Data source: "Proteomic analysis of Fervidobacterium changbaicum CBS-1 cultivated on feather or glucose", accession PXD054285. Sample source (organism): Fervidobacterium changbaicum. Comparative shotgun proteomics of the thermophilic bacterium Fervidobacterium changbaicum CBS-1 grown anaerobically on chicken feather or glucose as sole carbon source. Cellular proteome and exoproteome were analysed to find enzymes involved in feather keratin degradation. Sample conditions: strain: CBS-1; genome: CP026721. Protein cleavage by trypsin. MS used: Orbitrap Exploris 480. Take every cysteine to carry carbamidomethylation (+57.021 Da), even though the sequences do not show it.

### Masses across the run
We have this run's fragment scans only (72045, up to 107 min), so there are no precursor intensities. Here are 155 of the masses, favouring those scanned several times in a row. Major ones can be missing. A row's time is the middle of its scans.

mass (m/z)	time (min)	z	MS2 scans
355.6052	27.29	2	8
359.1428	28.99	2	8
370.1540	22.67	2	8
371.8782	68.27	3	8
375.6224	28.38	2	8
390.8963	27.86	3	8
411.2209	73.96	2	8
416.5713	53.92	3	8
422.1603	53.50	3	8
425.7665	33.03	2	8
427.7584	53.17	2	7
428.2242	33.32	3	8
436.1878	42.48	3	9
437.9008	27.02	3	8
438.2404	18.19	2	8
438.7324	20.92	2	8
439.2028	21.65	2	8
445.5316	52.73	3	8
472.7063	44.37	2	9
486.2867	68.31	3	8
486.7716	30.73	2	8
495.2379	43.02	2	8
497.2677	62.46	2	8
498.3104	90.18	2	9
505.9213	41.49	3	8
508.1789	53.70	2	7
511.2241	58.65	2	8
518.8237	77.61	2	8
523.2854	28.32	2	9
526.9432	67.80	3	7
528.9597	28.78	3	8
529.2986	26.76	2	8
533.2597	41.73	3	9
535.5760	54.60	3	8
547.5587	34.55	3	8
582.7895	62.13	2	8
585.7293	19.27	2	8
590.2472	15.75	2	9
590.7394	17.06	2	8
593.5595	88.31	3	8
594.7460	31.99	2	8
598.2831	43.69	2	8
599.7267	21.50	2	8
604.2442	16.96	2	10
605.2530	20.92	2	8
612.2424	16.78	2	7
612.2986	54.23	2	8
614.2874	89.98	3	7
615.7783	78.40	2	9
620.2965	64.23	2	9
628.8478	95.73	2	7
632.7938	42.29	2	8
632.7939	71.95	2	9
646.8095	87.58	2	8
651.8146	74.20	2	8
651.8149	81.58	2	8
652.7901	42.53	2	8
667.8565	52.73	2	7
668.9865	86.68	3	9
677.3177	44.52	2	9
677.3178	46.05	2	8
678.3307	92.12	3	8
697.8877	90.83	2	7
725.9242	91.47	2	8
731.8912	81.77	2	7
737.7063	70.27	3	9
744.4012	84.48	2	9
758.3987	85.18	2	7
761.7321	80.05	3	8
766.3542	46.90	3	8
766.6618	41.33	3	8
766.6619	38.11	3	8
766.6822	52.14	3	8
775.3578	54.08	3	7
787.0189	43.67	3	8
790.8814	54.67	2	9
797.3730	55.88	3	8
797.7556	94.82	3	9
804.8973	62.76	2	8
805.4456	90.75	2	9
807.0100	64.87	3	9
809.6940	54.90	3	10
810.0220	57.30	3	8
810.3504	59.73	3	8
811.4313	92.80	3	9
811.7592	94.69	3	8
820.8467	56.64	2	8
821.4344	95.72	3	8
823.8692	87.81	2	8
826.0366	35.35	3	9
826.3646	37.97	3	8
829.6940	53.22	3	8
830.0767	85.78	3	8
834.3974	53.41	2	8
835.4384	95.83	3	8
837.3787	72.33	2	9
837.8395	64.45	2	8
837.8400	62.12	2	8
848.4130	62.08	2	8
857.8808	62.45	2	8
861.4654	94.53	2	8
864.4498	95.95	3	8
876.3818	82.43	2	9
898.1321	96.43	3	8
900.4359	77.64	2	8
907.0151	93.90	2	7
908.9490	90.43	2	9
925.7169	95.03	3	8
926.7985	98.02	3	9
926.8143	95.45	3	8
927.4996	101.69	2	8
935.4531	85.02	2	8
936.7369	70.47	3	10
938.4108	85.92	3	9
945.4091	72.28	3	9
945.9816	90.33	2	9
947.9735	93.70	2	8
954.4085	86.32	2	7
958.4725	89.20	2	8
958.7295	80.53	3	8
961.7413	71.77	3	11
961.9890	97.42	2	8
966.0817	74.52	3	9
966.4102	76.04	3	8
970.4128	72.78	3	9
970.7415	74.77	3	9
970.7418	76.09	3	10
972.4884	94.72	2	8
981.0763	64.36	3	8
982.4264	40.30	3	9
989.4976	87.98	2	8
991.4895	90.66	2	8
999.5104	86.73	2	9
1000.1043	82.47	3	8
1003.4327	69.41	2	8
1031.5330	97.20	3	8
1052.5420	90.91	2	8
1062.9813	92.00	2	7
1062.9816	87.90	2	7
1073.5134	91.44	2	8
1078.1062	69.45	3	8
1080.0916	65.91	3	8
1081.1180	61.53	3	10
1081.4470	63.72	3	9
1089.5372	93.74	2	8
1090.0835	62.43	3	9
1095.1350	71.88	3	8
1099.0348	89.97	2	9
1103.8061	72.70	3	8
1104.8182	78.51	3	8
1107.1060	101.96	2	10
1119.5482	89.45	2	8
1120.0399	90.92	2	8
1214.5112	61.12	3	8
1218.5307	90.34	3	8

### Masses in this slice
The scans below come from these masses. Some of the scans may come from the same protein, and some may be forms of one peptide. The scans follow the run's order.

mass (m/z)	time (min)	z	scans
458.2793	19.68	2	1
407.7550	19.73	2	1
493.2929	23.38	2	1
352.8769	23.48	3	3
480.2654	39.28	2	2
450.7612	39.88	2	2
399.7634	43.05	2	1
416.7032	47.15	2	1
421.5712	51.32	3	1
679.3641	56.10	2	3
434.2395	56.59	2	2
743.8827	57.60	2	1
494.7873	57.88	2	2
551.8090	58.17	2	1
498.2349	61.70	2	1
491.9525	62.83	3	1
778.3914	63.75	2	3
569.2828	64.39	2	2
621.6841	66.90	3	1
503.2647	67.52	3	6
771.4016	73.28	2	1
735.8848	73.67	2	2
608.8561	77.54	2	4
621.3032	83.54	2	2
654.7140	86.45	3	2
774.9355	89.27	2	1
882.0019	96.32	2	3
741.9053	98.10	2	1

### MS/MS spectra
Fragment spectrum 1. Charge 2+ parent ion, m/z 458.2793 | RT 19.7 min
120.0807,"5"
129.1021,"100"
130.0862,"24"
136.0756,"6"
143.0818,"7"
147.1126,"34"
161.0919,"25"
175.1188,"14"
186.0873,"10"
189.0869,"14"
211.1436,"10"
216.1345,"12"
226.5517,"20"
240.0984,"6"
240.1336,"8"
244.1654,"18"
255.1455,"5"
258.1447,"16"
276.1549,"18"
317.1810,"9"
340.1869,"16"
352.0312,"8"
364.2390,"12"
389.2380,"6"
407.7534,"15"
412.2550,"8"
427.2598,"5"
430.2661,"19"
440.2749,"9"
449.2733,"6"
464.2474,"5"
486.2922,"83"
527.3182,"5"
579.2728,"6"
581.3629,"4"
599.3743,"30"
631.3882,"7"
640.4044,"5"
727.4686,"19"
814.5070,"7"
Labelled peaks: 147.1126 = y1, 276.1549 = y2, 389.2380 = y3, 486.2922 = y4, 599.3743 = y5, 727.4686 = y6, 364.2390 = y6^2, 814.5070 = y7, 407.7534 = y7^2, 189.0869 = b2, 317.1810 = b3, 430.2661 = b4, 527.3182 = b5, 640.4044 = b6, 129.1021 = y1-H2O, 130.0862 = y1-NH3, 258.1447 = y2-H2O, 581.3629 = y5-H2O, 412.2550 = b4-H2O, 161.0919 = a2, 449.2733 = precursor-H2O^2, 211.1436 = IP internal, 216.1345 = SK internal, 340.1869 = PLE internal
Best hit: TSKIPLEK - near certain
Source protein: ABC transporter substrate-binding protein (CBS1_02065, A0ABX5QQP1)

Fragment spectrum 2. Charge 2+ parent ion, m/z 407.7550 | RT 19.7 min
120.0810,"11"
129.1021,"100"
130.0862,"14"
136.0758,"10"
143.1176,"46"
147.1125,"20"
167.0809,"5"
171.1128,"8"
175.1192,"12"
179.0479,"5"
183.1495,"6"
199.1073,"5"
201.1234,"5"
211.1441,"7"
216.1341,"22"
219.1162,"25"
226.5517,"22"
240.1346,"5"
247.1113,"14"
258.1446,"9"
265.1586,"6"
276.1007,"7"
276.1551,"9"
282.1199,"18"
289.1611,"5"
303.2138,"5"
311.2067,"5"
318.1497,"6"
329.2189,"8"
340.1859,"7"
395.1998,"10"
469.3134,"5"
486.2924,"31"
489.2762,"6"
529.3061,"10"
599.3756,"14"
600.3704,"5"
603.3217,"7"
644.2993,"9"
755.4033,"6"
Compared with scan 1, this peptide measures about 101.05 Da lighter. Recurring here: that scan's y1, y2, y4 and y5. Moved by the same mass: that scan's b3 to 216.1341 (b2 here), b4 to 329.2189 (b3 here).
Labelled peaks: 147.1125 = y1, 276.1551 = y2, 486.2924 = y4, 599.3756 = y5, 216.1341 = b2, 329.2189 = b3, 129.1021 = y1-H2O, 130.0862 = y1-NH3, 258.1446 = y2-H2O, 199.1073 = b2-NH3, 311.2067 = b3-H2O, 340.1859 = PLE internal
Best hit: SKIPLEK - very likely
Source protein: ABC transporter substrate-binding protein (CBS1_02065, A0ABX5QQP1)

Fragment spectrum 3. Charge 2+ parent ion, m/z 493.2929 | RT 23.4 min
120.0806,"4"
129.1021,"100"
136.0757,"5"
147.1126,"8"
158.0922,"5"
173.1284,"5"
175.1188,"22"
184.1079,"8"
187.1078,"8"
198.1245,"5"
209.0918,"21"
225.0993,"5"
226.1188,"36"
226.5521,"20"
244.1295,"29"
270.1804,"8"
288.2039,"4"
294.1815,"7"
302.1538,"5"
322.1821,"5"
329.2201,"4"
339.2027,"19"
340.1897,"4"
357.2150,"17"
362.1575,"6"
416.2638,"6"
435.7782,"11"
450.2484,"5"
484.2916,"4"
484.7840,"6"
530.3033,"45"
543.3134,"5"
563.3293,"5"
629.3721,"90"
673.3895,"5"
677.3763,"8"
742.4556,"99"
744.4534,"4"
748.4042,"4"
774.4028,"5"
Labelled peaks: 175.1188 = y1, 288.2039 = y2, 416.2638 = y3, 530.3033 = y4, 629.3721 = y5, 742.4556 = y6, 435.7782 = y7^2, 244.1295 = b2, 357.2150 = b3, 158.0922 = y1-NH3, 226.1188 = b2-H2O, 339.2027 = b3-H2O, 340.1897 = b3-NH3, 329.2201 = a3, 484.2916 = precursor-H2O^2, 484.7840 = precursor-NH3^2
Best hit: DKLVNQLR - near certain
Source protein: ABC transporter substrate-binding protein (CBS1_02065, A0ABX5QQP1)

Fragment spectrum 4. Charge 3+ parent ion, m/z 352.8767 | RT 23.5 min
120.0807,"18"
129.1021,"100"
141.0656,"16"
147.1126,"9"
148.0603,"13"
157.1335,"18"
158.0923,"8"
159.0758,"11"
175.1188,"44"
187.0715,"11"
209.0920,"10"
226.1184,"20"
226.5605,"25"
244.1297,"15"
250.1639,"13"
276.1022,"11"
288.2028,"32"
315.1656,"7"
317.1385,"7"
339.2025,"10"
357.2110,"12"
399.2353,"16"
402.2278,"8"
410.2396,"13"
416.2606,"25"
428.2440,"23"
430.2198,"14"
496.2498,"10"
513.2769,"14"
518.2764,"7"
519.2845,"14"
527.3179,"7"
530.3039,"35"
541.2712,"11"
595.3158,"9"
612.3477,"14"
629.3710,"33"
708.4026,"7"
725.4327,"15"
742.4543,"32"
Against scan 3, the neutral mass is about 71.04 Da heavier. The peaks in common include scan 3's y1, y2, y3, y4, y5 and y6. Moved by the same mass: that scan's b2 to 315.1656 (b3 here).
Labelled peaks: 175.1188 = y1, 288.2028 = y2, 416.2606 = y3, 530.3039 = y4, 629.3710 = y5, 742.4543 = y6, 187.0715 = b2, 315.1656 = b3, 527.3179 = b5, 158.0923 = y1-NH3, 399.2353 = y3-NH3, 513.2769 = y4-NH3, 612.3477 = y5-NH3, 725.4327 = y6-NH3, 410.2396 = b4-H2O, 159.0758 = a2, 244.1297 = DK internal, 357.2110 = DKL internal
Best hit: ADKLVNQLR - near certain
Source protein: ABC transporter substrate-binding protein (CBS1_02065, A0ABX5QQP1)

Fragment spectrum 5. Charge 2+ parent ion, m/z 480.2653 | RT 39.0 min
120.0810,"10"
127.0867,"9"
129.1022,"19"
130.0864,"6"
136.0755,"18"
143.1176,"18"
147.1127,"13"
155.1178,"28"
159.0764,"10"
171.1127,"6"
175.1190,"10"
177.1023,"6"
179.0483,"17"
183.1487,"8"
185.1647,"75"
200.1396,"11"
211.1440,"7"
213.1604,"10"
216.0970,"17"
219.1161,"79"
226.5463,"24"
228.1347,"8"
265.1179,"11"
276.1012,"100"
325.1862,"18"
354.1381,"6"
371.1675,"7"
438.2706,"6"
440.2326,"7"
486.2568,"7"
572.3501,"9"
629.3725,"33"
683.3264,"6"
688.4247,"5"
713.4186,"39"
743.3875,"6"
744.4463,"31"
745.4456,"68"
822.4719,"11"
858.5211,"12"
Labelled peaks: 147.1127 = y1, 713.4186 = y6, 129.1022 = y1-H2O, 130.0864 = y1-NH3, 486.2568 = y4-NH3, 219.1161 = a2
Best hit: M[+15.9949]VPLNIEK - toss-up
Source protein: ABC transporter substrate-binding protein (CBS1_02065, A0ABX5QQP1), if the peptide is right

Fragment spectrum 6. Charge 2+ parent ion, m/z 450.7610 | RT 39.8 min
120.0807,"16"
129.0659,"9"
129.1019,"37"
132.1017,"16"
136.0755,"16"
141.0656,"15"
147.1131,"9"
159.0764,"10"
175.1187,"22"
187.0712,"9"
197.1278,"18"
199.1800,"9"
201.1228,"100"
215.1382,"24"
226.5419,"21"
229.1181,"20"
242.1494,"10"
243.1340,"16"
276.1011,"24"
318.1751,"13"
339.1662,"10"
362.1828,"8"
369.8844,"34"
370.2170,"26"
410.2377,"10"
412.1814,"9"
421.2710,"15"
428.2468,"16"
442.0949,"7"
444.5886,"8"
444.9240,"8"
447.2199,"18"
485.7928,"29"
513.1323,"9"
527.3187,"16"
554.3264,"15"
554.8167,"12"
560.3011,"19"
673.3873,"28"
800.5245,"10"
Relative to scan 4, the neutral mass is about 156.10 Da lighter. The peaks in common include scan 4's b2 and b5. Moved by the same mass: that scan's y2 to 132.1017 (y1 here).
Labelled peaks: 132.1017 = y1, 187.0712 = b2, 428.2468 = b4, 527.3187 = b5, 242.1494 = y2-H2O, 243.1340 = y2-NH3, 410.2377 = b4-H2O, 159.0764 = a2
Best hit: ADKLVNQL - likely
Source protein: ABC transporter substrate-binding protein (CBS1_02065, A0ABX5QQP1), if the peptide is right

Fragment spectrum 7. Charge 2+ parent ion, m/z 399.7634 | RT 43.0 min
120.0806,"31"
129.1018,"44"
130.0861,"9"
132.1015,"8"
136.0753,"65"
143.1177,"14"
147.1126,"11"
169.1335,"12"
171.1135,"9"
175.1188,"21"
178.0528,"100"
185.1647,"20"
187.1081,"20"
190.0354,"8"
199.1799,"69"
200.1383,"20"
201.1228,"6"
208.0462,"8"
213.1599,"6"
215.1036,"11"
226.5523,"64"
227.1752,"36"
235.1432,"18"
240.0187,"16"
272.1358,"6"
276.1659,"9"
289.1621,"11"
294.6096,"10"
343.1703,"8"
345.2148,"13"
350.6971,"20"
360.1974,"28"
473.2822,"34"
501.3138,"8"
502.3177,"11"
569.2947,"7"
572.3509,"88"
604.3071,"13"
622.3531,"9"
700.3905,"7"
Labelled peaks: 175.1188 = y1, 289.1621 = y3, 360.1974 = y4, 473.2822 = y5, 572.3509 = y6, 227.1752 = b2, 272.1358 = y3-NH3, 343.1703 = y4-NH3, 199.1799 = a2
Best hit: LIVIAGGR - near certain
Source protein: ABC transporter substrate-binding protein (CBS1_02065, A0ABX5QQP1)

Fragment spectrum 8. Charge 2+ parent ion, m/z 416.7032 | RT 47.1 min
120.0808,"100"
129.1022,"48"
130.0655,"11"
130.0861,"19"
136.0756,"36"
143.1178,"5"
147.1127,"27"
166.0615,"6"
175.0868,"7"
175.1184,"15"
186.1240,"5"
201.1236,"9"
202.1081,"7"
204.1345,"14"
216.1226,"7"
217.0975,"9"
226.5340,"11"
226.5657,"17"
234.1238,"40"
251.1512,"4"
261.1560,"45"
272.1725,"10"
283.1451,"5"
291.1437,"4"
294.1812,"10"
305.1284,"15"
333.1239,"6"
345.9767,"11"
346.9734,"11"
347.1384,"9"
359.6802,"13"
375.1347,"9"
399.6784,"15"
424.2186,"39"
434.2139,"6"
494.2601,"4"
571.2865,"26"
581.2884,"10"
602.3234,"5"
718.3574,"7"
Labelled peaks: 147.1127 = y1, 204.1345 = y2, 261.1560 = y3, 424.2186 = y4, 571.2865 = y5, 718.3574 = y6, 359.6802 = y6^2, 129.1022 = y1-H2O, 130.0861 = y1-NH3, 186.1240 = y2-H2O, 234.1238 = a2, 120.0808 = imm. F, 136.0756 = imm. Y
Best hit: NFFYGGK - near certain
Source protein: ABC transporter substrate-binding protein (CBS1_02065, A0ABX5QQP1)

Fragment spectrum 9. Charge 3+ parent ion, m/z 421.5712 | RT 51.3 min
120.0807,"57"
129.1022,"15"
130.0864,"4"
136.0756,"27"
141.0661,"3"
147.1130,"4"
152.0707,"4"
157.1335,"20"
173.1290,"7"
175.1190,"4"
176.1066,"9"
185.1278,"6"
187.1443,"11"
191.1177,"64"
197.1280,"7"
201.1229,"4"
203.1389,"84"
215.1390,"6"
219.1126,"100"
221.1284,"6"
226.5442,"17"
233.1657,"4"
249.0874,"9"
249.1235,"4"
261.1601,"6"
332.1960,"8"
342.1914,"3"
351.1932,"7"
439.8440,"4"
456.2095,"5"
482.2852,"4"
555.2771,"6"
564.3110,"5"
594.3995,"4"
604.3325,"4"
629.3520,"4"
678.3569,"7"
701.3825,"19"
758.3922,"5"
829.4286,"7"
Labelled peaks: 147.1130 = y1, 604.3325 = y5, 701.3825 = y6, 351.1932 = y6^2, 249.1235 = b2, 129.1022 = y1-H2O, 130.0864 = y1-NH3, 342.1914 = y6-H2O^2, 221.1284 = a2, 120.0807 = imm. F
Best hit: FTITVPDDKVK - likely
Source protein: ABC transporter substrate-binding protein (CBS1_02065, A0ABX5QQP1), if the peptide is right

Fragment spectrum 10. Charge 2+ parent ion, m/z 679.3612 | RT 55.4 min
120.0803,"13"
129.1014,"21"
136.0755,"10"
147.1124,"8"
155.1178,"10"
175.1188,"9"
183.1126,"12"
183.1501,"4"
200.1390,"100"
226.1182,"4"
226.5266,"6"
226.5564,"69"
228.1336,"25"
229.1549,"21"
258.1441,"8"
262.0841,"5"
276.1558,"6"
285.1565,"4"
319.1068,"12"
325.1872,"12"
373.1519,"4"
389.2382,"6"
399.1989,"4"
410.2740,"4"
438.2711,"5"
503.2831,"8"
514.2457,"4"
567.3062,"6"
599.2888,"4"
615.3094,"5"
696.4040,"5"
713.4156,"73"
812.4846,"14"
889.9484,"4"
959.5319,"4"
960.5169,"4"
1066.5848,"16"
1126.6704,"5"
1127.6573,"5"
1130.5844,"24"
Labelled peaks: 147.1124 = y1, 276.1558 = y2, 389.2382 = y3, 503.2831 = y4, 713.4156 = y6, 812.4846 = y7, 959.5319 = y8, 1130.5844 = y10, 228.1336 = b2, 285.1565 = b3, 399.1989 = b4, 129.1014 = y1-H2O, 258.1441 = y2-H2O, 1066.5848 = y10-CH4SO, 200.1390 = a2, 262.0841 = NM[+15.9949] internal, 319.1068 = GNM[+15.9949] internal, 325.1872 = PLN internal, 438.2711 = PLNI internal
Best hit: NIGNM[+15.9949]VPLNIEK - near certain
Source protein: ABC transporter substrate-binding protein (CBS1_02065, A0ABX5QQP1)

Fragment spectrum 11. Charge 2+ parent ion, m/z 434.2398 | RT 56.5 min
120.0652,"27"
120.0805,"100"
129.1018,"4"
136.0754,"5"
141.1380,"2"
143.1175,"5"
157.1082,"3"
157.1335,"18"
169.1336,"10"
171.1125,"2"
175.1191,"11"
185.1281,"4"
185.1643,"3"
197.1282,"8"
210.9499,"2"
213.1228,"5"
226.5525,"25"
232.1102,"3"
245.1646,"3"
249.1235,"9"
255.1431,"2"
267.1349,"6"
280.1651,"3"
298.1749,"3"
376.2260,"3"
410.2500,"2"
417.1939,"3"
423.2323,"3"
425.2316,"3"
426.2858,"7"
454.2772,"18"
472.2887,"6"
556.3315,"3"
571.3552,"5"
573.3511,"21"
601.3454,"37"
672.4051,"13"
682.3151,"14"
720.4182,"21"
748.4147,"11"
Labelled peaks: 120.0652 = y1, 267.1349 = y2, 454.2772 = b4, 601.3454 = b5, 748.4147 = b6, 249.1235 = y2-H2O, 573.3511 = a5, 720.4182 = a6, 425.2316 = precursor-H2O^2, 280.1651 = PTV-H2O internal, 298.1749 = PTV internal, 120.0805 = imm. F
Best hit: RPTVFFT - likely
Source protein: ABC transporter substrate-binding protein (CBS1_02065, A0ABX5QQP1), if the peptide is right

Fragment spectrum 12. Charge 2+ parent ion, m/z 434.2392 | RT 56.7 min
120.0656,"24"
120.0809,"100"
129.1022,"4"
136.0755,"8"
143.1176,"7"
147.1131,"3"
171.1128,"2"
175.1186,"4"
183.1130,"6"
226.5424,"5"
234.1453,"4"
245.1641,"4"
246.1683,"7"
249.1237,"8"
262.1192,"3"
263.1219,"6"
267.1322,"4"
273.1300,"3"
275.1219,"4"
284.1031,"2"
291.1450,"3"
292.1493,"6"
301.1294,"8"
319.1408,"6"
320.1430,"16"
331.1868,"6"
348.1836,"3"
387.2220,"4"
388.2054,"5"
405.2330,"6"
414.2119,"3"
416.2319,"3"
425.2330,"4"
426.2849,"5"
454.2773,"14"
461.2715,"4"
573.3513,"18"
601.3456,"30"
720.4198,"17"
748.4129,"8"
Labelled peaks: 120.0656 = y1, 267.1322 = y2, 454.2773 = b4, 601.3456 = b5, 748.4129 = b6, 249.1237 = y2-H2O, 426.2849 = a4, 573.3513 = a5, 720.4198 = a6, 425.2330 = precursor-H2O^2, 120.0809 = imm. F
Best hit: RPTVFFT - very likely
Source protein: ABC transporter substrate-binding protein (CBS1_02065, A0ABX5QQP1)

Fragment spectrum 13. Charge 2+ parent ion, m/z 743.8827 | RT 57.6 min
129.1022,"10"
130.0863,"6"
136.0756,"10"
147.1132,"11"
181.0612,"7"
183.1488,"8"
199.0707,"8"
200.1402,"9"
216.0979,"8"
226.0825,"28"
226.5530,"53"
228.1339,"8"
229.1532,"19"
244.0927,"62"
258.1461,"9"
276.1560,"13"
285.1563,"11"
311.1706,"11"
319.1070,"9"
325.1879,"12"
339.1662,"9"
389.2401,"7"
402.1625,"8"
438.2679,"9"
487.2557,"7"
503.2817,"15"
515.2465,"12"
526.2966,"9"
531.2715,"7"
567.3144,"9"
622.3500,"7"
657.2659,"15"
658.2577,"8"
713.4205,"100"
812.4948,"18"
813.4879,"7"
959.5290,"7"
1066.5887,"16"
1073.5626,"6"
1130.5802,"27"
Against scan 10, this peptide measures about 129.04 Da heavier. Recurring here: that scan's y1, y2, y3, y4, y6, y7, y8 and y10.
Labelled peaks: 147.1132 = y1, 276.1560 = y2, 389.2401 = y3, 503.2817 = y4, 713.4205 = y6, 812.4948 = y7, 959.5290 = y8, 1073.5626 = y9, 1130.5802 = y10, 622.3500 = y11^2, 244.0927 = b2, 129.1022 = y1-H2O, 130.0863 = y1-NH3, 258.1461 = y2-H2O, 1066.5887 = y10-CH4SO, 226.0825 = b2-H2O, 339.1662 = b3-H2O, 657.2659 = b6-H2O, 658.2577 = b6-NH3, 216.0979 = a2, 200.1402 = NI-CO internal, 228.1339 = NI internal, 285.1563 = NIG internal, 319.1070 = GNM[+15.9949] internal, 325.1879 = PLN internal, 567.3144 = PLNIE internal
Best hit: ENIGNM[+15.9949]VPLNIEK - near certain
Source protein: ABC transporter substrate-binding protein (CBS1_02065, A0ABX5QQP1)

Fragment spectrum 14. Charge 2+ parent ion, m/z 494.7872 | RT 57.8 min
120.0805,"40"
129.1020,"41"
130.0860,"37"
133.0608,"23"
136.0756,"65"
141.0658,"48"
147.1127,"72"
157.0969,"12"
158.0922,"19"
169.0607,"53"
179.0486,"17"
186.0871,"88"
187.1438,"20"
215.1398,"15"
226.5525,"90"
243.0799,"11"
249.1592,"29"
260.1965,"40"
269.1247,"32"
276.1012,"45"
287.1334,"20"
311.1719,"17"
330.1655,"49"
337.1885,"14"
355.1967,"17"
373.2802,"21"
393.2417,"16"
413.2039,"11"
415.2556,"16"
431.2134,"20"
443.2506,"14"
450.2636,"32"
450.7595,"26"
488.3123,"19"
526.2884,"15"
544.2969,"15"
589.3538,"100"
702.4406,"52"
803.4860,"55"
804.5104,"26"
Labelled peaks: 147.1127 = y1, 260.1965 = y2, 373.2802 = y3, 488.3123 = y4, 589.3538 = y5, 702.4406 = y6, 803.4860 = y7, 186.0871 = b2, 287.1334 = b3, 129.1020 = y1-H2O, 130.0860 = y1-NH3, 393.2417 = y7-H2O^2, 450.2636 = y8-H2O^2, 450.7595 = y8-NH3^2, 169.0607 = b2-NH3, 269.1247 = b3-H2O, 158.0922 = a2, 187.1438 = TL-CO internal, 215.1398 = TL internal, 330.1655 = LTD internal, 431.2134 = TLTD internal, 443.2506 = LTDI internal
Best hit: ANTLTDIIK - near certain
Source protein: ABC transporter substrate-binding protein (CBS1_02065, A0ABX5QQP1)

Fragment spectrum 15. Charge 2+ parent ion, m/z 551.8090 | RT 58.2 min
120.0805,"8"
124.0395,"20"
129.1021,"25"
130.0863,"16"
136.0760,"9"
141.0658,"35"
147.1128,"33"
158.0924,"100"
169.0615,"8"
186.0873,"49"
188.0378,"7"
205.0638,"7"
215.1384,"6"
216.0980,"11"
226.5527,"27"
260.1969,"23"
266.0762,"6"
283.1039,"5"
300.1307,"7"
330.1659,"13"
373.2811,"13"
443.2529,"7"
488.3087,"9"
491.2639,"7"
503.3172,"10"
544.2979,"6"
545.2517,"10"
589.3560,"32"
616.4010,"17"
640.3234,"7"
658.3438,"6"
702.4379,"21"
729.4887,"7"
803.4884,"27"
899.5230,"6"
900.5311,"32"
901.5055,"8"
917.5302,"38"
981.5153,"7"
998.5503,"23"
Relative to scan 14, this peptide measures about 114.04 Da heavier. The peaks in common include scan 14's y1, y2, y3, y4, y5, y6 and y7. Moved by the same mass: scan 14's b2 to 300.1307 (b3 here).
Labelled peaks: 147.1128 = y1, 260.1969 = y2, 373.2811 = y3, 488.3087 = y4, 589.3560 = y5, 702.4379 = y6, 803.4884 = y7, 917.5302 = y8, 186.0873 = b2, 300.1307 = b3, 129.1021 = y1-H2O, 130.0863 = y1-NH3, 899.5230 = y8-H2O, 169.0615 = b2-NH3, 283.1039 = b3-NH3, 158.0924 = a2, 215.1384 = TL internal, 216.0980 = NT internal, 330.1659 = LTD internal, 443.2529 = LTDI internal
Best hit: NANTLTDIIK - near certain
Source protein: ABC transporter substrate-binding protein (CBS1_02065, A0ABX5QQP1)

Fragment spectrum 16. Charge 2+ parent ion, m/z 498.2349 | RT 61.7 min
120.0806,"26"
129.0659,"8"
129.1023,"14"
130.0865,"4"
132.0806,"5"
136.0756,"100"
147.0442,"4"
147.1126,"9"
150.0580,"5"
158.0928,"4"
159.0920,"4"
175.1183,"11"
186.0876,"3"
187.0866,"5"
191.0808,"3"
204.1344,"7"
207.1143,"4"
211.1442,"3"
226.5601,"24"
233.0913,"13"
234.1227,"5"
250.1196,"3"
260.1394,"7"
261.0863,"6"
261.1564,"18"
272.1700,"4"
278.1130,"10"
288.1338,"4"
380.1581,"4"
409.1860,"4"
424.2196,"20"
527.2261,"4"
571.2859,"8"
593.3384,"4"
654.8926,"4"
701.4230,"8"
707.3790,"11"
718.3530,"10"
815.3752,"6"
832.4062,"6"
Against scan 8, this peptide measures about 163.06 Da heavier. The peaks in common include that scan's y1, y2, y3, y4, y5 and y6.
Labelled peaks: 147.1126 = y1, 204.1344 = y2, 261.1564 = y3, 424.2196 = y4, 571.2859 = y5, 718.3530 = y6, 832.4062 = y7, 278.1130 = b2, 129.1023 = y1-H2O, 130.0865 = y1-NH3, 815.3752 = y7-NH3, 261.0863 = b2-NH3, 250.1196 = a2, 409.1860 = NFF internal, 120.0806 = imm. F, 136.0756 = imm. Y
Best hit: YNFFYGGK - near certain
Source protein: ABC transporter substrate-binding protein (CBS1_02065, A0ABX5QQP1)

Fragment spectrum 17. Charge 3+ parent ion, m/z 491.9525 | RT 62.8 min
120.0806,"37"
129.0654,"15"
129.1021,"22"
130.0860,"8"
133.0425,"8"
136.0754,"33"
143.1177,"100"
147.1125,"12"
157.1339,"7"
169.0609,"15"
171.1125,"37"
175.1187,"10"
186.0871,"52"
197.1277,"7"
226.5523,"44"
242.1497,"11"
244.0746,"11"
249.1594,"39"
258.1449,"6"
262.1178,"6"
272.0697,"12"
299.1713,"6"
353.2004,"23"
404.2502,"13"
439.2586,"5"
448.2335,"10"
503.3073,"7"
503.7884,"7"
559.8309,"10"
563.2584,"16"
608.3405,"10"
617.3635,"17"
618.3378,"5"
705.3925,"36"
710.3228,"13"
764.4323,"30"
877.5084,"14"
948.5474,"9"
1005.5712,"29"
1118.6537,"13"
Labelled peaks: 147.1125 = y1, 404.2502 = y3, 617.3635 = y5, 764.4323 = y6, 877.5084 = y7, 439.2586 = y7^2, 948.5474 = y8, 1005.5712 = y9, 1118.6537 = y10, 559.8309 = y10^2, 171.1125 = b2, 129.1021 = y1-H2O, 130.0860 = y1-NH3, 258.1449 = y2-H2O, 143.1177 = a2, 129.0654 = GA internal, 186.0871 = GQ internal, 242.1497 = QL internal, 262.1178 = FN internal, 299.1713 = GQL internal, 120.0806 = imm. F
Best hit: AVGQLGAIFNVKEK - near certain
Source protein: ABC transporter substrate-binding protein (CBS1_02065, A0ABX5QQP1)

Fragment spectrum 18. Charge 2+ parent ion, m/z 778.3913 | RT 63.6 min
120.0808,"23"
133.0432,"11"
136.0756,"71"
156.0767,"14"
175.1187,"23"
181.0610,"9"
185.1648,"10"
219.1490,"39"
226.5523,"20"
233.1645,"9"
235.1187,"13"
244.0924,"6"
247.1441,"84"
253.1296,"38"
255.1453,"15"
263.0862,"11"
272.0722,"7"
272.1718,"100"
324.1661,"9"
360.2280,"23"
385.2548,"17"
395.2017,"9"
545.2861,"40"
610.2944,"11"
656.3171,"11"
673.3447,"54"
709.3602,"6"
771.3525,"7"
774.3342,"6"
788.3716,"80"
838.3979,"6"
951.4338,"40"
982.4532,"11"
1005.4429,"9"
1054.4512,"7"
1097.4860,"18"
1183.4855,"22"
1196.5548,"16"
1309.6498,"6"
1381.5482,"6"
Labelled peaks: 156.0767 = y1, 253.1296 = y2, 324.1661 = y3, 395.2017 = y4, 610.2944 = y6, 709.3602 = y7, 838.3979 = y8, 982.4532 = y10, 1097.4860 = y11, 1196.5548 = y12, 247.1441 = b2, 360.2280 = b3, 235.1187 = y2-H2O, 219.1490 = a2, 120.0808 = imm. F
Best hit: VFIVDGSEVSQAAPH - near certain
Source protein: ABC transporter substrate-binding protein (CBS1_02065, A0ABX5QQP1)

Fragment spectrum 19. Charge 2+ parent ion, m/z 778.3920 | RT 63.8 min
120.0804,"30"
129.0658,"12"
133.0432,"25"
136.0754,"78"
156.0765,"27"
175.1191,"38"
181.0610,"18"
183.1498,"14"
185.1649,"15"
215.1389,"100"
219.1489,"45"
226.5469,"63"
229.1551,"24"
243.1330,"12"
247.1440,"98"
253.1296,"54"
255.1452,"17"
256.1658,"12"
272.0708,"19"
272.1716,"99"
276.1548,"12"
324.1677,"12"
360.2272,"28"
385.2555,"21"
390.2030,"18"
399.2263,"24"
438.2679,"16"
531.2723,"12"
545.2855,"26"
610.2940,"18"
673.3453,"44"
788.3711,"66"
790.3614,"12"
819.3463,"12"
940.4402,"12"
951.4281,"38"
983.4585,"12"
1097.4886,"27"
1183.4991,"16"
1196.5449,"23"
Same precursor as scan 18 and at about the same time. The peaks in common include scan 18's b2, b3, y1, y2, y3, y6, y11 and y12.
Labelled peaks: 156.0765 = y1, 253.1296 = y2, 324.1677 = y3, 610.2940 = y6, 1097.4886 = y11, 1196.5449 = y12, 247.1440 = b2, 360.2272 = b3, 219.1489 = a2, 120.0804 = imm. F
Best hit: VFIVDGSEVSQAAPH - near certain
Source protein: ABC transporter substrate-binding protein (CBS1_02065, A0ABX5QQP1)

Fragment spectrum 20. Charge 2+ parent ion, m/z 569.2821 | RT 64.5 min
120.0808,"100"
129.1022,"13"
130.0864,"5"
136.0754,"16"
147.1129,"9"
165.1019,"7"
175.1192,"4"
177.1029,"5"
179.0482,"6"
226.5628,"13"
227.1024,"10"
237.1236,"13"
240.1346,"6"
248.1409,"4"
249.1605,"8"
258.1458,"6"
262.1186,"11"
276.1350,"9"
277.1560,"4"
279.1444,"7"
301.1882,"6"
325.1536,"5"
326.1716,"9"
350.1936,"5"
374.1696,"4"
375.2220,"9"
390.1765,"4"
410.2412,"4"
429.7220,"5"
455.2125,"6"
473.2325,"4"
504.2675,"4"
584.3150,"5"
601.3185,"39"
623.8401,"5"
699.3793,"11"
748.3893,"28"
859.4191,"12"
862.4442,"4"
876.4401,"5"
Labelled peaks: 147.1129 = y1, 375.2220 = y3, 504.2675 = y4, 601.3185 = y5, 748.3893 = y6, 876.4401 = y7, 262.1186 = b3, 390.1765 = b4, 129.1022 = y1-H2O, 130.0864 = y1-NH3, 258.1458 = y2-H2O, 859.4191 = y7-NH3, 429.7220 = y7-H2O^2, 227.1024 = PE internal, 248.1409 = FQ-CO internal, 276.1350 = FQ internal, 326.1716 = PEV internal, 374.1696 = FPE internal, 455.2125 = PEVE internal, 120.0808 = imm. F
Best hit: GGFQFPEVEK - near certain
Source protein: ABC transporter substrate-binding protein (CBS1_02065, A0ABX5QQP1)

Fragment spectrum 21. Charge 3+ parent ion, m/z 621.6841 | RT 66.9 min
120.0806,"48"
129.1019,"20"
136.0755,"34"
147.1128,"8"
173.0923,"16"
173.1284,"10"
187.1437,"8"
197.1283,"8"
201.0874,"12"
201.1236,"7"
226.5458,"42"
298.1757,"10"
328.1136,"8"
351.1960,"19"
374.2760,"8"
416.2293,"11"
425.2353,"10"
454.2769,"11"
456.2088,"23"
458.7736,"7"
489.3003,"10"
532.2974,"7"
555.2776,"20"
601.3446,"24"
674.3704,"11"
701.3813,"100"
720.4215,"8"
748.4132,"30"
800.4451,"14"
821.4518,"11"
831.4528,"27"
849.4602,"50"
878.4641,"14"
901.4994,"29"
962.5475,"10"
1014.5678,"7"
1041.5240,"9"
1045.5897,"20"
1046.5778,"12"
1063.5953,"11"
Compared with scan 12, the neutral mass is about 995.57 Da heavier. Shared peaks include that scan's b4, b5 and b6.
Labelled peaks: 147.1128 = y1, 374.2760 = y3, 489.3003 = y4, 701.3813 = y6, 351.1960 = y6^2, 800.4451 = y7, 901.4994 = y8, 1014.5678 = y9, 454.2769 = b4, 601.3446 = b5, 748.4132 = b6, 849.4602 = b7, 425.2353 = b7^2, 962.5475 = b8, 1063.5953 = b9, 532.2974 = b9^2, 129.1019 = y1-H2O, 831.4528 = b7-H2O, 416.2293 = b7-H2O^2, 1045.5897 = b9-H2O, 1046.5778 = b9-NH3, 720.4215 = a6, 173.1284 = TV-CO internal, 197.1283 = VP internal, 201.1236 = TV internal, 298.1757 = PTV internal, 328.1136 = PDD internal, 456.2088 = PDDK internal, 555.2776 = PDDKV internal, 120.0806 = imm. F
Best hit: RPTVFFTITVPDDKVK - near certain
Source protein: ABC transporter substrate-binding protein (CBS1_02065, A0ABX5QQP1)

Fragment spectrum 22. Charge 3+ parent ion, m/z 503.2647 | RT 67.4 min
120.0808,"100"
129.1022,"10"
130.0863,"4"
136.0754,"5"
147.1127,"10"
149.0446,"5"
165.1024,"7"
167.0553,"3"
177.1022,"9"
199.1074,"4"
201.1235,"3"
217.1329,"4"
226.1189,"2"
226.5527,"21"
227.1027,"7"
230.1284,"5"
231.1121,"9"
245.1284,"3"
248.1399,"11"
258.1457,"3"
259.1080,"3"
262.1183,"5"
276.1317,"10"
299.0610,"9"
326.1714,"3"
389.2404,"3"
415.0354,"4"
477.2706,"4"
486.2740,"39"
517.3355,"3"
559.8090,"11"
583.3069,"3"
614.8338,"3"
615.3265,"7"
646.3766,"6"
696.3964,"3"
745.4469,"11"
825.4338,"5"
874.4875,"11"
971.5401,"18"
Against scan 20, this peptide measures about 370.22 Da heavier. Recurring here: scan 20's b3 and y1. Shifted by that mass: that scan's y3 to 745.4469 (y6 here), y4 to 874.4875 (y7 here), y5 to 971.5401 (y8 here).
Labelled peaks: 147.1127 = y1, 389.2404 = y3, 517.3355 = y4, 646.3766 = y5, 745.4469 = y6, 874.4875 = y7, 971.5401 = y8, 486.2740 = y8^2, 559.8090 = y9^2, 262.1183 = b3, 129.1022 = y1-H2O, 130.0863 = y1-NH3, 258.1457 = y2-H2O, 477.2706 = y8-H2O^2, 614.8338 = y10-H2O^2, 615.3265 = y10-NH3^2, 199.1074 = PE-CO internal, 217.1329 = FP-CO internal, 227.1027 = PE internal, 245.1284 = FP internal, 248.1399 = FQ-CO internal, 276.1317 = FQ internal, 326.1714 = PEV internal, 583.3069 = PEVEK internal, 696.3964 = PEVEKL internal, 120.0808 = imm. F
Best hit: GGFQFPEVEKLEK - near certain
Source protein: ABC transporter substrate-binding protein (CBS1_02065, A0ABX5QQP1)

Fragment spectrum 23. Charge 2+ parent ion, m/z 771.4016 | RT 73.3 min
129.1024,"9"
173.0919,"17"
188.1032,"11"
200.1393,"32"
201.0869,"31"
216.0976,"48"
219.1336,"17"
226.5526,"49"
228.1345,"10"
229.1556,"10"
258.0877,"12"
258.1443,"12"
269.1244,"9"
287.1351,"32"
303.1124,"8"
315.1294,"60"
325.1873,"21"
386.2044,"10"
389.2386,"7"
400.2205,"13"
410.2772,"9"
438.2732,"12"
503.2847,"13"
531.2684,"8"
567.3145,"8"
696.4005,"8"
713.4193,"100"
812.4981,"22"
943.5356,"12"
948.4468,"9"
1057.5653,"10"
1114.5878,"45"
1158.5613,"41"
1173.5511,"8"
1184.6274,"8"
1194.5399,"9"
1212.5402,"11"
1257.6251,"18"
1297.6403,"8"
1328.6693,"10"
Compared with scan 13, this peptide measures about 55.04 Da heavier. Shared peaks include that scan's y3, y4, y6 and y7.
Labelled peaks: 389.2386 = y3, 503.2847 = y4, 713.4193 = y6, 812.4981 = y7, 943.5356 = y8, 1057.5653 = y9, 1114.5878 = y10, 201.0869 = b2, 315.1294 = b3, 129.1024 = y1-H2O, 258.1443 = y2-H2O, 696.4005 = y6-NH3, 173.0919 = a2, 287.1351 = a3, 200.1393 = NI-CO internal, 228.1345 = NI internal, 303.1124 = GNM internal, 325.1873 = PLN internal, 438.2732 = PLNI internal, 567.3145 = PLNIE internal
Best hit: AENIGNMVPLNIEK - near certain
Source protein: ABC transporter substrate-binding protein (CBS1_02065, A0ABX5QQP1)

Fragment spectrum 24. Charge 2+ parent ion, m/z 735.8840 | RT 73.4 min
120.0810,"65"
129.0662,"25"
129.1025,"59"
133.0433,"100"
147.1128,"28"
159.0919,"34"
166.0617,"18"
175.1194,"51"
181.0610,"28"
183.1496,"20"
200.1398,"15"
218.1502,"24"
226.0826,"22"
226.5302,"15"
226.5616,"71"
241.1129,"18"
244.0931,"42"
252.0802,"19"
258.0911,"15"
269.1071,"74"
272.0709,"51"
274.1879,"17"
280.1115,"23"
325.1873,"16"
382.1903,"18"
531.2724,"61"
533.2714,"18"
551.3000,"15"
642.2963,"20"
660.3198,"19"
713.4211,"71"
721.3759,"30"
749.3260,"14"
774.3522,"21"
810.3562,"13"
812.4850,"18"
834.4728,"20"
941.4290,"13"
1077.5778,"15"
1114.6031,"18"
Relative to scan 13, this peptide measures about 16.00 Da lighter. The peaks in common include that scan's b2, y1, y6 and y7. Moved by the same mass: scan 13's y10 to 1114.6031.
Labelled peaks: 147.1128 = y1, 713.4211 = y6, 812.4850 = y7, 1114.6031 = y10, 244.0931 = b2, 129.1025 = y1-H2O, 226.0826 = b2-H2O
Best hit: ENIGNMVPLNIEK - very likely
Source protein: ABC transporter substrate-binding protein (CBS1_02065, A0ABX5QQP1)

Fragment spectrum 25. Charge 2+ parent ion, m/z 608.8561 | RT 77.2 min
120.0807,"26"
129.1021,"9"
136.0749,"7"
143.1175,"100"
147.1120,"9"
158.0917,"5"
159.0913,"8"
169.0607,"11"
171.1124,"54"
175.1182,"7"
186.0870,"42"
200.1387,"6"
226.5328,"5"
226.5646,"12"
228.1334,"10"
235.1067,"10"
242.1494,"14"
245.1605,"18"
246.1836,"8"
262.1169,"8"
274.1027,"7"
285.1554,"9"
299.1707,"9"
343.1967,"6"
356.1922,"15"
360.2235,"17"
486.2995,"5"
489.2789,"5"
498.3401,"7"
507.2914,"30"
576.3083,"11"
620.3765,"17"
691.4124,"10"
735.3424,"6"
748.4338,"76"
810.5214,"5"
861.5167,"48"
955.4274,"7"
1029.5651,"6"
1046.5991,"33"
Relative to scan 17, the neutral mass is about 257.14 Da lighter. The peaks in common include scan 17's b2 and y1. Moved by the same mass: scan 17's y5 to 360.2235 (y3 here), y6 to 507.2914 (y4 here), y7 to 620.3765 (y5 here), y8 to 691.4124 (y6 here), y9 to 748.4338 (y7 here).
Labelled peaks: 147.1120 = y1, 246.1836 = y2, 360.2235 = y3, 507.2914 = y4, 620.3765 = y5, 691.4124 = y6, 748.4338 = y7, 861.5167 = y8, 1046.5991 = y10, 171.1124 = b2, 228.1334 = b3, 356.1922 = b4, 129.1021 = y1-H2O, 343.1967 = y3-NH3, 489.2789 = y4-H2O, 1029.5651 = y10-NH3, 143.1175 = a2, 200.1387 = a3, 158.0917 = GQ-CO internal, 186.0870 = GQ internal, 242.1494 = QL internal, 262.1169 = FN internal, 285.1554 = VGQ internal, 299.1707 = GQL internal, 120.0807 = imm. F
Best hit: AVGQLGAIFNVK - near certain
Source protein: ABC transporter substrate-binding protein (CBS1_02065, A0ABX5QQP1)

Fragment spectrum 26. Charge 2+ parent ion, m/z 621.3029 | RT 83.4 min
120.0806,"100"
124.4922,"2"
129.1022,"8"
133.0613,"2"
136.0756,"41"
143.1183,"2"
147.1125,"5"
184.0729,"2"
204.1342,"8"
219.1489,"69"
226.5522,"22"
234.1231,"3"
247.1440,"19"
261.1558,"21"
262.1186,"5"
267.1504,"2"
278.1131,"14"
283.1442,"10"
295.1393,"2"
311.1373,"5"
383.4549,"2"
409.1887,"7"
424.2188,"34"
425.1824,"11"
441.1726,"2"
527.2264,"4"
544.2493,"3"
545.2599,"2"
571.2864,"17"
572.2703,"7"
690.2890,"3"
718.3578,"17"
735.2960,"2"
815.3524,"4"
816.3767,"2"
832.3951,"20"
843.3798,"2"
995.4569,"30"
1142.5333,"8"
Relative to scan 16, this peptide measures about 246.14 Da heavier. The peaks in common include that scan's y1, y2, y3, y4, y5, y6 and y7.
Labelled peaks: 147.1125 = y1, 204.1342 = y2, 261.1558 = y3, 424.2188 = y4, 571.2864 = y5, 718.3578 = y6, 832.3951 = y7, 995.4569 = y8, 1142.5333 = y9, 247.1440 = b2, 129.1022 = y1-H2O, 219.1489 = a2, 234.1231 = NF-CO internal, 262.1186 = NF internal, 278.1131 = YN internal, 283.1442 = FY-CO internal, 311.1373 = FY internal, 409.1887 = NFF internal, 425.1824 = FYN internal, 120.0806 = imm. F, 136.0756 = imm. Y
Best hit: VFYNFFYGGK - near certain
Source protein: ABC transporter substrate-binding protein (CBS1_02065, A0ABX5QQP1)

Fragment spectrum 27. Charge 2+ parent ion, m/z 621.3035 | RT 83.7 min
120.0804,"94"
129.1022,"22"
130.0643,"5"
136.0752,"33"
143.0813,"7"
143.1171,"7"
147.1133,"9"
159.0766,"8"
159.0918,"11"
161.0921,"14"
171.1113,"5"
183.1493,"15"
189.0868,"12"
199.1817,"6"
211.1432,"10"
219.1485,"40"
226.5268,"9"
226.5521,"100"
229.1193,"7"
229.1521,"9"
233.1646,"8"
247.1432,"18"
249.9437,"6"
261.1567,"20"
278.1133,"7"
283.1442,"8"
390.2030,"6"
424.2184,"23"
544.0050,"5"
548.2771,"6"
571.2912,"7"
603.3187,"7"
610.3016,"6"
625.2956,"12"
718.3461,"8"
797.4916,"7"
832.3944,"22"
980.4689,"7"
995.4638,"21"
The same precursor as scan 26 and at about the same time. Recurring here: that scan's b2, y1, y3, y4, y5, y6, y7 and y8.
Labelled peaks: 147.1133 = y1, 261.1567 = y3, 424.2184 = y4, 571.2912 = y5, 718.3461 = y6, 832.3944 = y7, 995.4638 = y8, 247.1432 = b2, 129.1022 = y1-H2O, 219.1485 = a2, 278.1133 = YN internal, 120.0804 = imm. F, 136.0752 = imm. Y
Best hit: VFYNFFYGGK - near certain
Source protein: ABC transporter substrate-binding protein (CBS1_02065, A0ABX5QQP1)

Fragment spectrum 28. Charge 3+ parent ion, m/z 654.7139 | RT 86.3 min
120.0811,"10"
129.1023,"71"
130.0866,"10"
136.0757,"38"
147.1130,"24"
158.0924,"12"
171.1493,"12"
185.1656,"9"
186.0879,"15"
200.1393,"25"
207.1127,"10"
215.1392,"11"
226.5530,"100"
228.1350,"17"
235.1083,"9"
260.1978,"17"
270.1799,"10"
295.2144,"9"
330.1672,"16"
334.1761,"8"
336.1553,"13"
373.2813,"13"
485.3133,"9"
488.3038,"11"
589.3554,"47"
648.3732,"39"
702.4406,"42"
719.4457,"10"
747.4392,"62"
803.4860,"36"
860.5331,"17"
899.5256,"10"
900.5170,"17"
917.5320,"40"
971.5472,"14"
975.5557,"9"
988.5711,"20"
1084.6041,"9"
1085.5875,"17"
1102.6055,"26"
Compared with scan 15, this peptide measures about 859.52 Da heavier. The peaks in common include that scan's y1, y2, y3, y4, y5, y6, y7 and y8.
Labelled peaks: 147.1130 = y1, 260.1978 = y2, 373.2813 = y3, 488.3038 = y4, 589.3554 = y5, 702.4406 = y6, 803.4860 = y7, 917.5320 = y8, 988.5711 = y9, 1102.6055 = y10, 200.1393 = b2, 485.3133 = b5, 648.3732 = b6, 747.4392 = b7, 860.5331 = b8, 129.1023 = y1-H2O, 130.0866 = y1-NH3, 899.5256 = y8-H2O, 900.5170 = y8-NH3, 971.5472 = y9-NH3, 1084.6041 = y10-H2O, 1085.5875 = y10-NH3, 295.2144 = b3-H2O, 719.4457 = a7, 158.0924 = NA-CO internal, 186.0879 = NA internal, 207.1127 = AY-CO internal, 215.1392 = LT internal, 228.1350 = LN internal, 235.1083 = AY internal, 330.1672 = LTD internal, 334.1761 = AYV internal, 336.1553 = TAY internal, 136.0757 = imm. Y
Best hit: AKLTAYVLNANTLTDIIK - near certain
Source protein: ABC transporter substrate-binding protein (CBS1_02065, A0ABX5QQP1)

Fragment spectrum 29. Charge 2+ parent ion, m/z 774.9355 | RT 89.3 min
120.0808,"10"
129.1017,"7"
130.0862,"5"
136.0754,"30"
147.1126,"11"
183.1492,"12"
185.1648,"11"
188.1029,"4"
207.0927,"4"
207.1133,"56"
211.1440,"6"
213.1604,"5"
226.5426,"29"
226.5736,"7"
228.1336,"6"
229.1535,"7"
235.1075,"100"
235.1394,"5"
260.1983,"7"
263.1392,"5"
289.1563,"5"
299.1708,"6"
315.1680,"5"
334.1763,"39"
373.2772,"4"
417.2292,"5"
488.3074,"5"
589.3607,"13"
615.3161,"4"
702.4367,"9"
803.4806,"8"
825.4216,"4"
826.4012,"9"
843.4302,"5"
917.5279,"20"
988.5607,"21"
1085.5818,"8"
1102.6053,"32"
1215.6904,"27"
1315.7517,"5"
Compared with scan 28, this peptide measures about 413.26 Da lighter. The peaks in common include scan 28's y3, y4, y5, y6, y7, y8, y9 and y10. Moved by the same mass: scan 28's b6 to 235.1075 (b2 here), b7 to 334.1763 (b3 here).
Labelled peaks: 147.1126 = y1, 260.1983 = y2, 373.2772 = y3, 488.3074 = y4, 589.3607 = y5, 702.4367 = y6, 803.4806 = y7, 917.5279 = y8, 988.5607 = y9, 1102.6053 = y10, 1215.6904 = y11, 235.1075 = b2, 334.1763 = b3, 129.1017 = y1-H2O, 130.0862 = y1-NH3, 1085.5818 = y10-NH3, 615.3161 = b6-NH3, 207.1133 = a2, 185.1648 = VL-CO internal, 213.1604 = VL internal, 228.1336 = LN internal, 263.1392 = YV internal, 299.1708 = LNA internal, 136.0754 = imm. Y
Best hit: AYVLNANTLTDIIK - near certain
Source protein: ABC transporter substrate-binding protein (CBS1_02065, A0ABX5QQP1)

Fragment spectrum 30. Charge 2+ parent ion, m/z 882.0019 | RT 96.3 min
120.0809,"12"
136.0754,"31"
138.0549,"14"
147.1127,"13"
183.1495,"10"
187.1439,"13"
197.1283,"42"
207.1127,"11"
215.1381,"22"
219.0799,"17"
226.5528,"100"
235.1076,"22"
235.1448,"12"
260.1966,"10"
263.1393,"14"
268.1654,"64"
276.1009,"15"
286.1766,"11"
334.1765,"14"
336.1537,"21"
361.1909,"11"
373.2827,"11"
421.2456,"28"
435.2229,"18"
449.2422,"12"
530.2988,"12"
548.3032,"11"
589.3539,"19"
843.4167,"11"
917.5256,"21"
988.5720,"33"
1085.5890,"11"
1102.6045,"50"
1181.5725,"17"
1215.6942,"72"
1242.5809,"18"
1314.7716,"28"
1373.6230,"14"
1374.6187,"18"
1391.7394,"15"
Against scan 28, this peptide measures about 199.13 Da lighter. The peaks in common include scan 28's y1, y2, y3, y5, y8, y9 and y10. Shifted by that mass: scan 28's b5 to 286.1766 (b3 here), b6 to 449.2422 (b4 here), b7 to 548.3032 (b5 here).
Labelled peaks: 147.1127 = y1, 260.1966 = y2, 373.2827 = y3, 589.3539 = y5, 917.5256 = y8, 988.5720 = y9, 1102.6045 = y10, 1215.6942 = y11, 1314.7716 = y12, 215.1381 = b2, 286.1766 = b3, 449.2422 = b4, 548.3032 = b5, 1085.5890 = y10-NH3, 197.1283 = b2-H2O, 268.1654 = b3-H2O, 530.2988 = b5-H2O, 187.1439 = a2, 421.2456 = a4, 207.1127 = AY-CO internal, 235.1076 = AY internal, 235.1448 = YV-CO internal, 263.1393 = YV internal, 334.1765 = AYV internal, 336.1537 = TAY internal, 435.2229 = TAYV internal, 136.0754 = imm. Y
Best hit: LTAYVLNANTLTDIIK - near certain
Source protein: ABC transporter substrate-binding protein (CBS1_02065, A0ABX5QQP1)

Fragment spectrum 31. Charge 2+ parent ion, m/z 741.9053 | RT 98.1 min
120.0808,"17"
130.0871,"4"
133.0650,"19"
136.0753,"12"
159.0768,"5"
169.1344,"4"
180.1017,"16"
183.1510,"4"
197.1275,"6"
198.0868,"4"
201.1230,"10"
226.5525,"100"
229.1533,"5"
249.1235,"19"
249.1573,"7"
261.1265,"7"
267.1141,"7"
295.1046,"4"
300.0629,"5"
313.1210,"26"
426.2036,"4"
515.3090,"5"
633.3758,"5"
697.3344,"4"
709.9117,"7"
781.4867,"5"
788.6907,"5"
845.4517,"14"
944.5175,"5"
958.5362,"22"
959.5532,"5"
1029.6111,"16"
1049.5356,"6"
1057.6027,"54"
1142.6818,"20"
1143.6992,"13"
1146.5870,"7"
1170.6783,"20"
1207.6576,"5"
Labelled peaks: 313.1210 = y2, 426.2036 = y3, 633.3758 = b5, 845.4517 = b7, 958.5362 = b8, 1057.6027 = b9, 1170.6783 = b10, 249.1235 = y2-CH4SO, 249.1573 = a2, 1029.6111 = a9, 120.0808 = imm. F, 136.0753 = imm. Y
Best hit: IYSLRPDLVIM[+15.9949]F - likely
Source protein: ABC transporter substrate-binding protein (CBS1_02065, A0ABX5QQP1), if the peptide is right

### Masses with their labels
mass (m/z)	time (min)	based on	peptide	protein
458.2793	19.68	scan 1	TSKIPLEK	ABC transporter substrate-binding protein (A0ABX5QQP1)
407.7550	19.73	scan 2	SKIPLEK	ABC transporter substrate-binding protein (A0ABX5QQP1)
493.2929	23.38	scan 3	DKLVNQLR	ABC transporter substrate-binding protein (A0ABX5QQP1)
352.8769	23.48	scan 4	ADKLVNQLR	ABC transporter substrate-binding protein (A0ABX5QQP1)
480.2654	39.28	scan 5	M[+15.9949]VPLNIEK (uncertain)	ABC transporter substrate-binding protein (A0ABX5QQP1), if the peptide is right
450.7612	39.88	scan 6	ADKLVNQL (uncertain)	ABC transporter substrate-binding protein (A0ABX5QQP1), if the peptide is right
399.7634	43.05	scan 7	LIVIAGGR	ABC transporter substrate-binding protein (A0ABX5QQP1)
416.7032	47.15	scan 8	NFFYGGK	ABC transporter substrate-binding protein (A0ABX5QQP1)
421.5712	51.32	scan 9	FTITVPDDKVK (uncertain)	ABC transporter substrate-binding protein (A0ABX5QQP1), if the peptide is right
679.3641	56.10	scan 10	NIGNM[+15.9949]VPLNIEK	ABC transporter substrate-binding protein (A0ABX5QQP1)
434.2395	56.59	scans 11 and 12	RPTVFFT	ABC transporter substrate-binding protein (A0ABX5QQP1)
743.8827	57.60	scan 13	ENIGNM[+15.9949]VPLNIEK	ABC transporter substrate-binding protein (A0ABX5QQP1)
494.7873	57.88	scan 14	ANTLTDIIK	ABC transporter substrate-binding protein (A0ABX5QQP1)
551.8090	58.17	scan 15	NANTLTDIIK	ABC transporter substrate-binding protein (A0ABX5QQP1)
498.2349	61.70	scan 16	YNFFYGGK	ABC transporter substrate-binding protein (A0ABX5QQP1)
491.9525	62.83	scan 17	AVGQLGAIFNVKEK	ABC transporter substrate-binding protein (A0ABX5QQP1)
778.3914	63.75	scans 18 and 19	VFIVDGSEVSQAAPH	ABC transporter substrate-binding protein (A0ABX5QQP1)
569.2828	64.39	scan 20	GGFQFPEVEK	ABC transporter substrate-binding protein (A0ABX5QQP1)
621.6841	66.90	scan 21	RPTVFFTITVPDDKVK	ABC transporter substrate-binding protein (A0ABX5QQP1)
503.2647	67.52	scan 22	GGFQFPEVEKLEK	ABC transporter substrate-binding protein (A0ABX5QQP1)
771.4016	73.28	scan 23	AENIGNMVPLNIEK	ABC transporter substrate-binding protein (A0ABX5QQP1)
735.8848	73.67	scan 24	ENIGNMVPLNIEK	ABC transporter substrate-binding protein (A0ABX5QQP1)
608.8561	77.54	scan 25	AVGQLGAIFNVK	ABC transporter substrate-binding protein (A0ABX5QQP1)
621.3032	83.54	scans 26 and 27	VFYNFFYGGK	ABC transporter substrate-binding protein (A0ABX5QQP1)
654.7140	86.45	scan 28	AKLTAYVLNANTLTDIIK	ABC transporter substrate-binding protein (A0ABX5QQP1)
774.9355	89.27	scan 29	AYVLNANTLTDIIK	ABC transporter substrate-binding protein (A0ABX5QQP1)
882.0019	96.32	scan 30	LTAYVLNANTLTDIIK	ABC transporter substrate-binding protein (A0ABX5QQP1)
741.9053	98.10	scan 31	IYSLRPDLVIM[+15.9949]F (uncertain)	ABC transporter substrate-binding protein (A0ABX5QQP1), if the peptide is right

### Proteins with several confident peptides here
- Scans 1, 2, 3, 4, 7, 8, 10, 12, 13, 14, 15, 16, 17, 18, 19, 20, 21, 22, 23, 24, 25, 26, 27, 28, 29 and 30: 23 peptides of ABC transporter substrate-binding protein (CBS1_02065, A0ABX5QQP1). These scans cover residues 79-92, 105-158, 168-191, 205-212, 272-286 and 293-302 of its 302 residues. Scans 5, 6, 9, 11 and 31 may belong here too.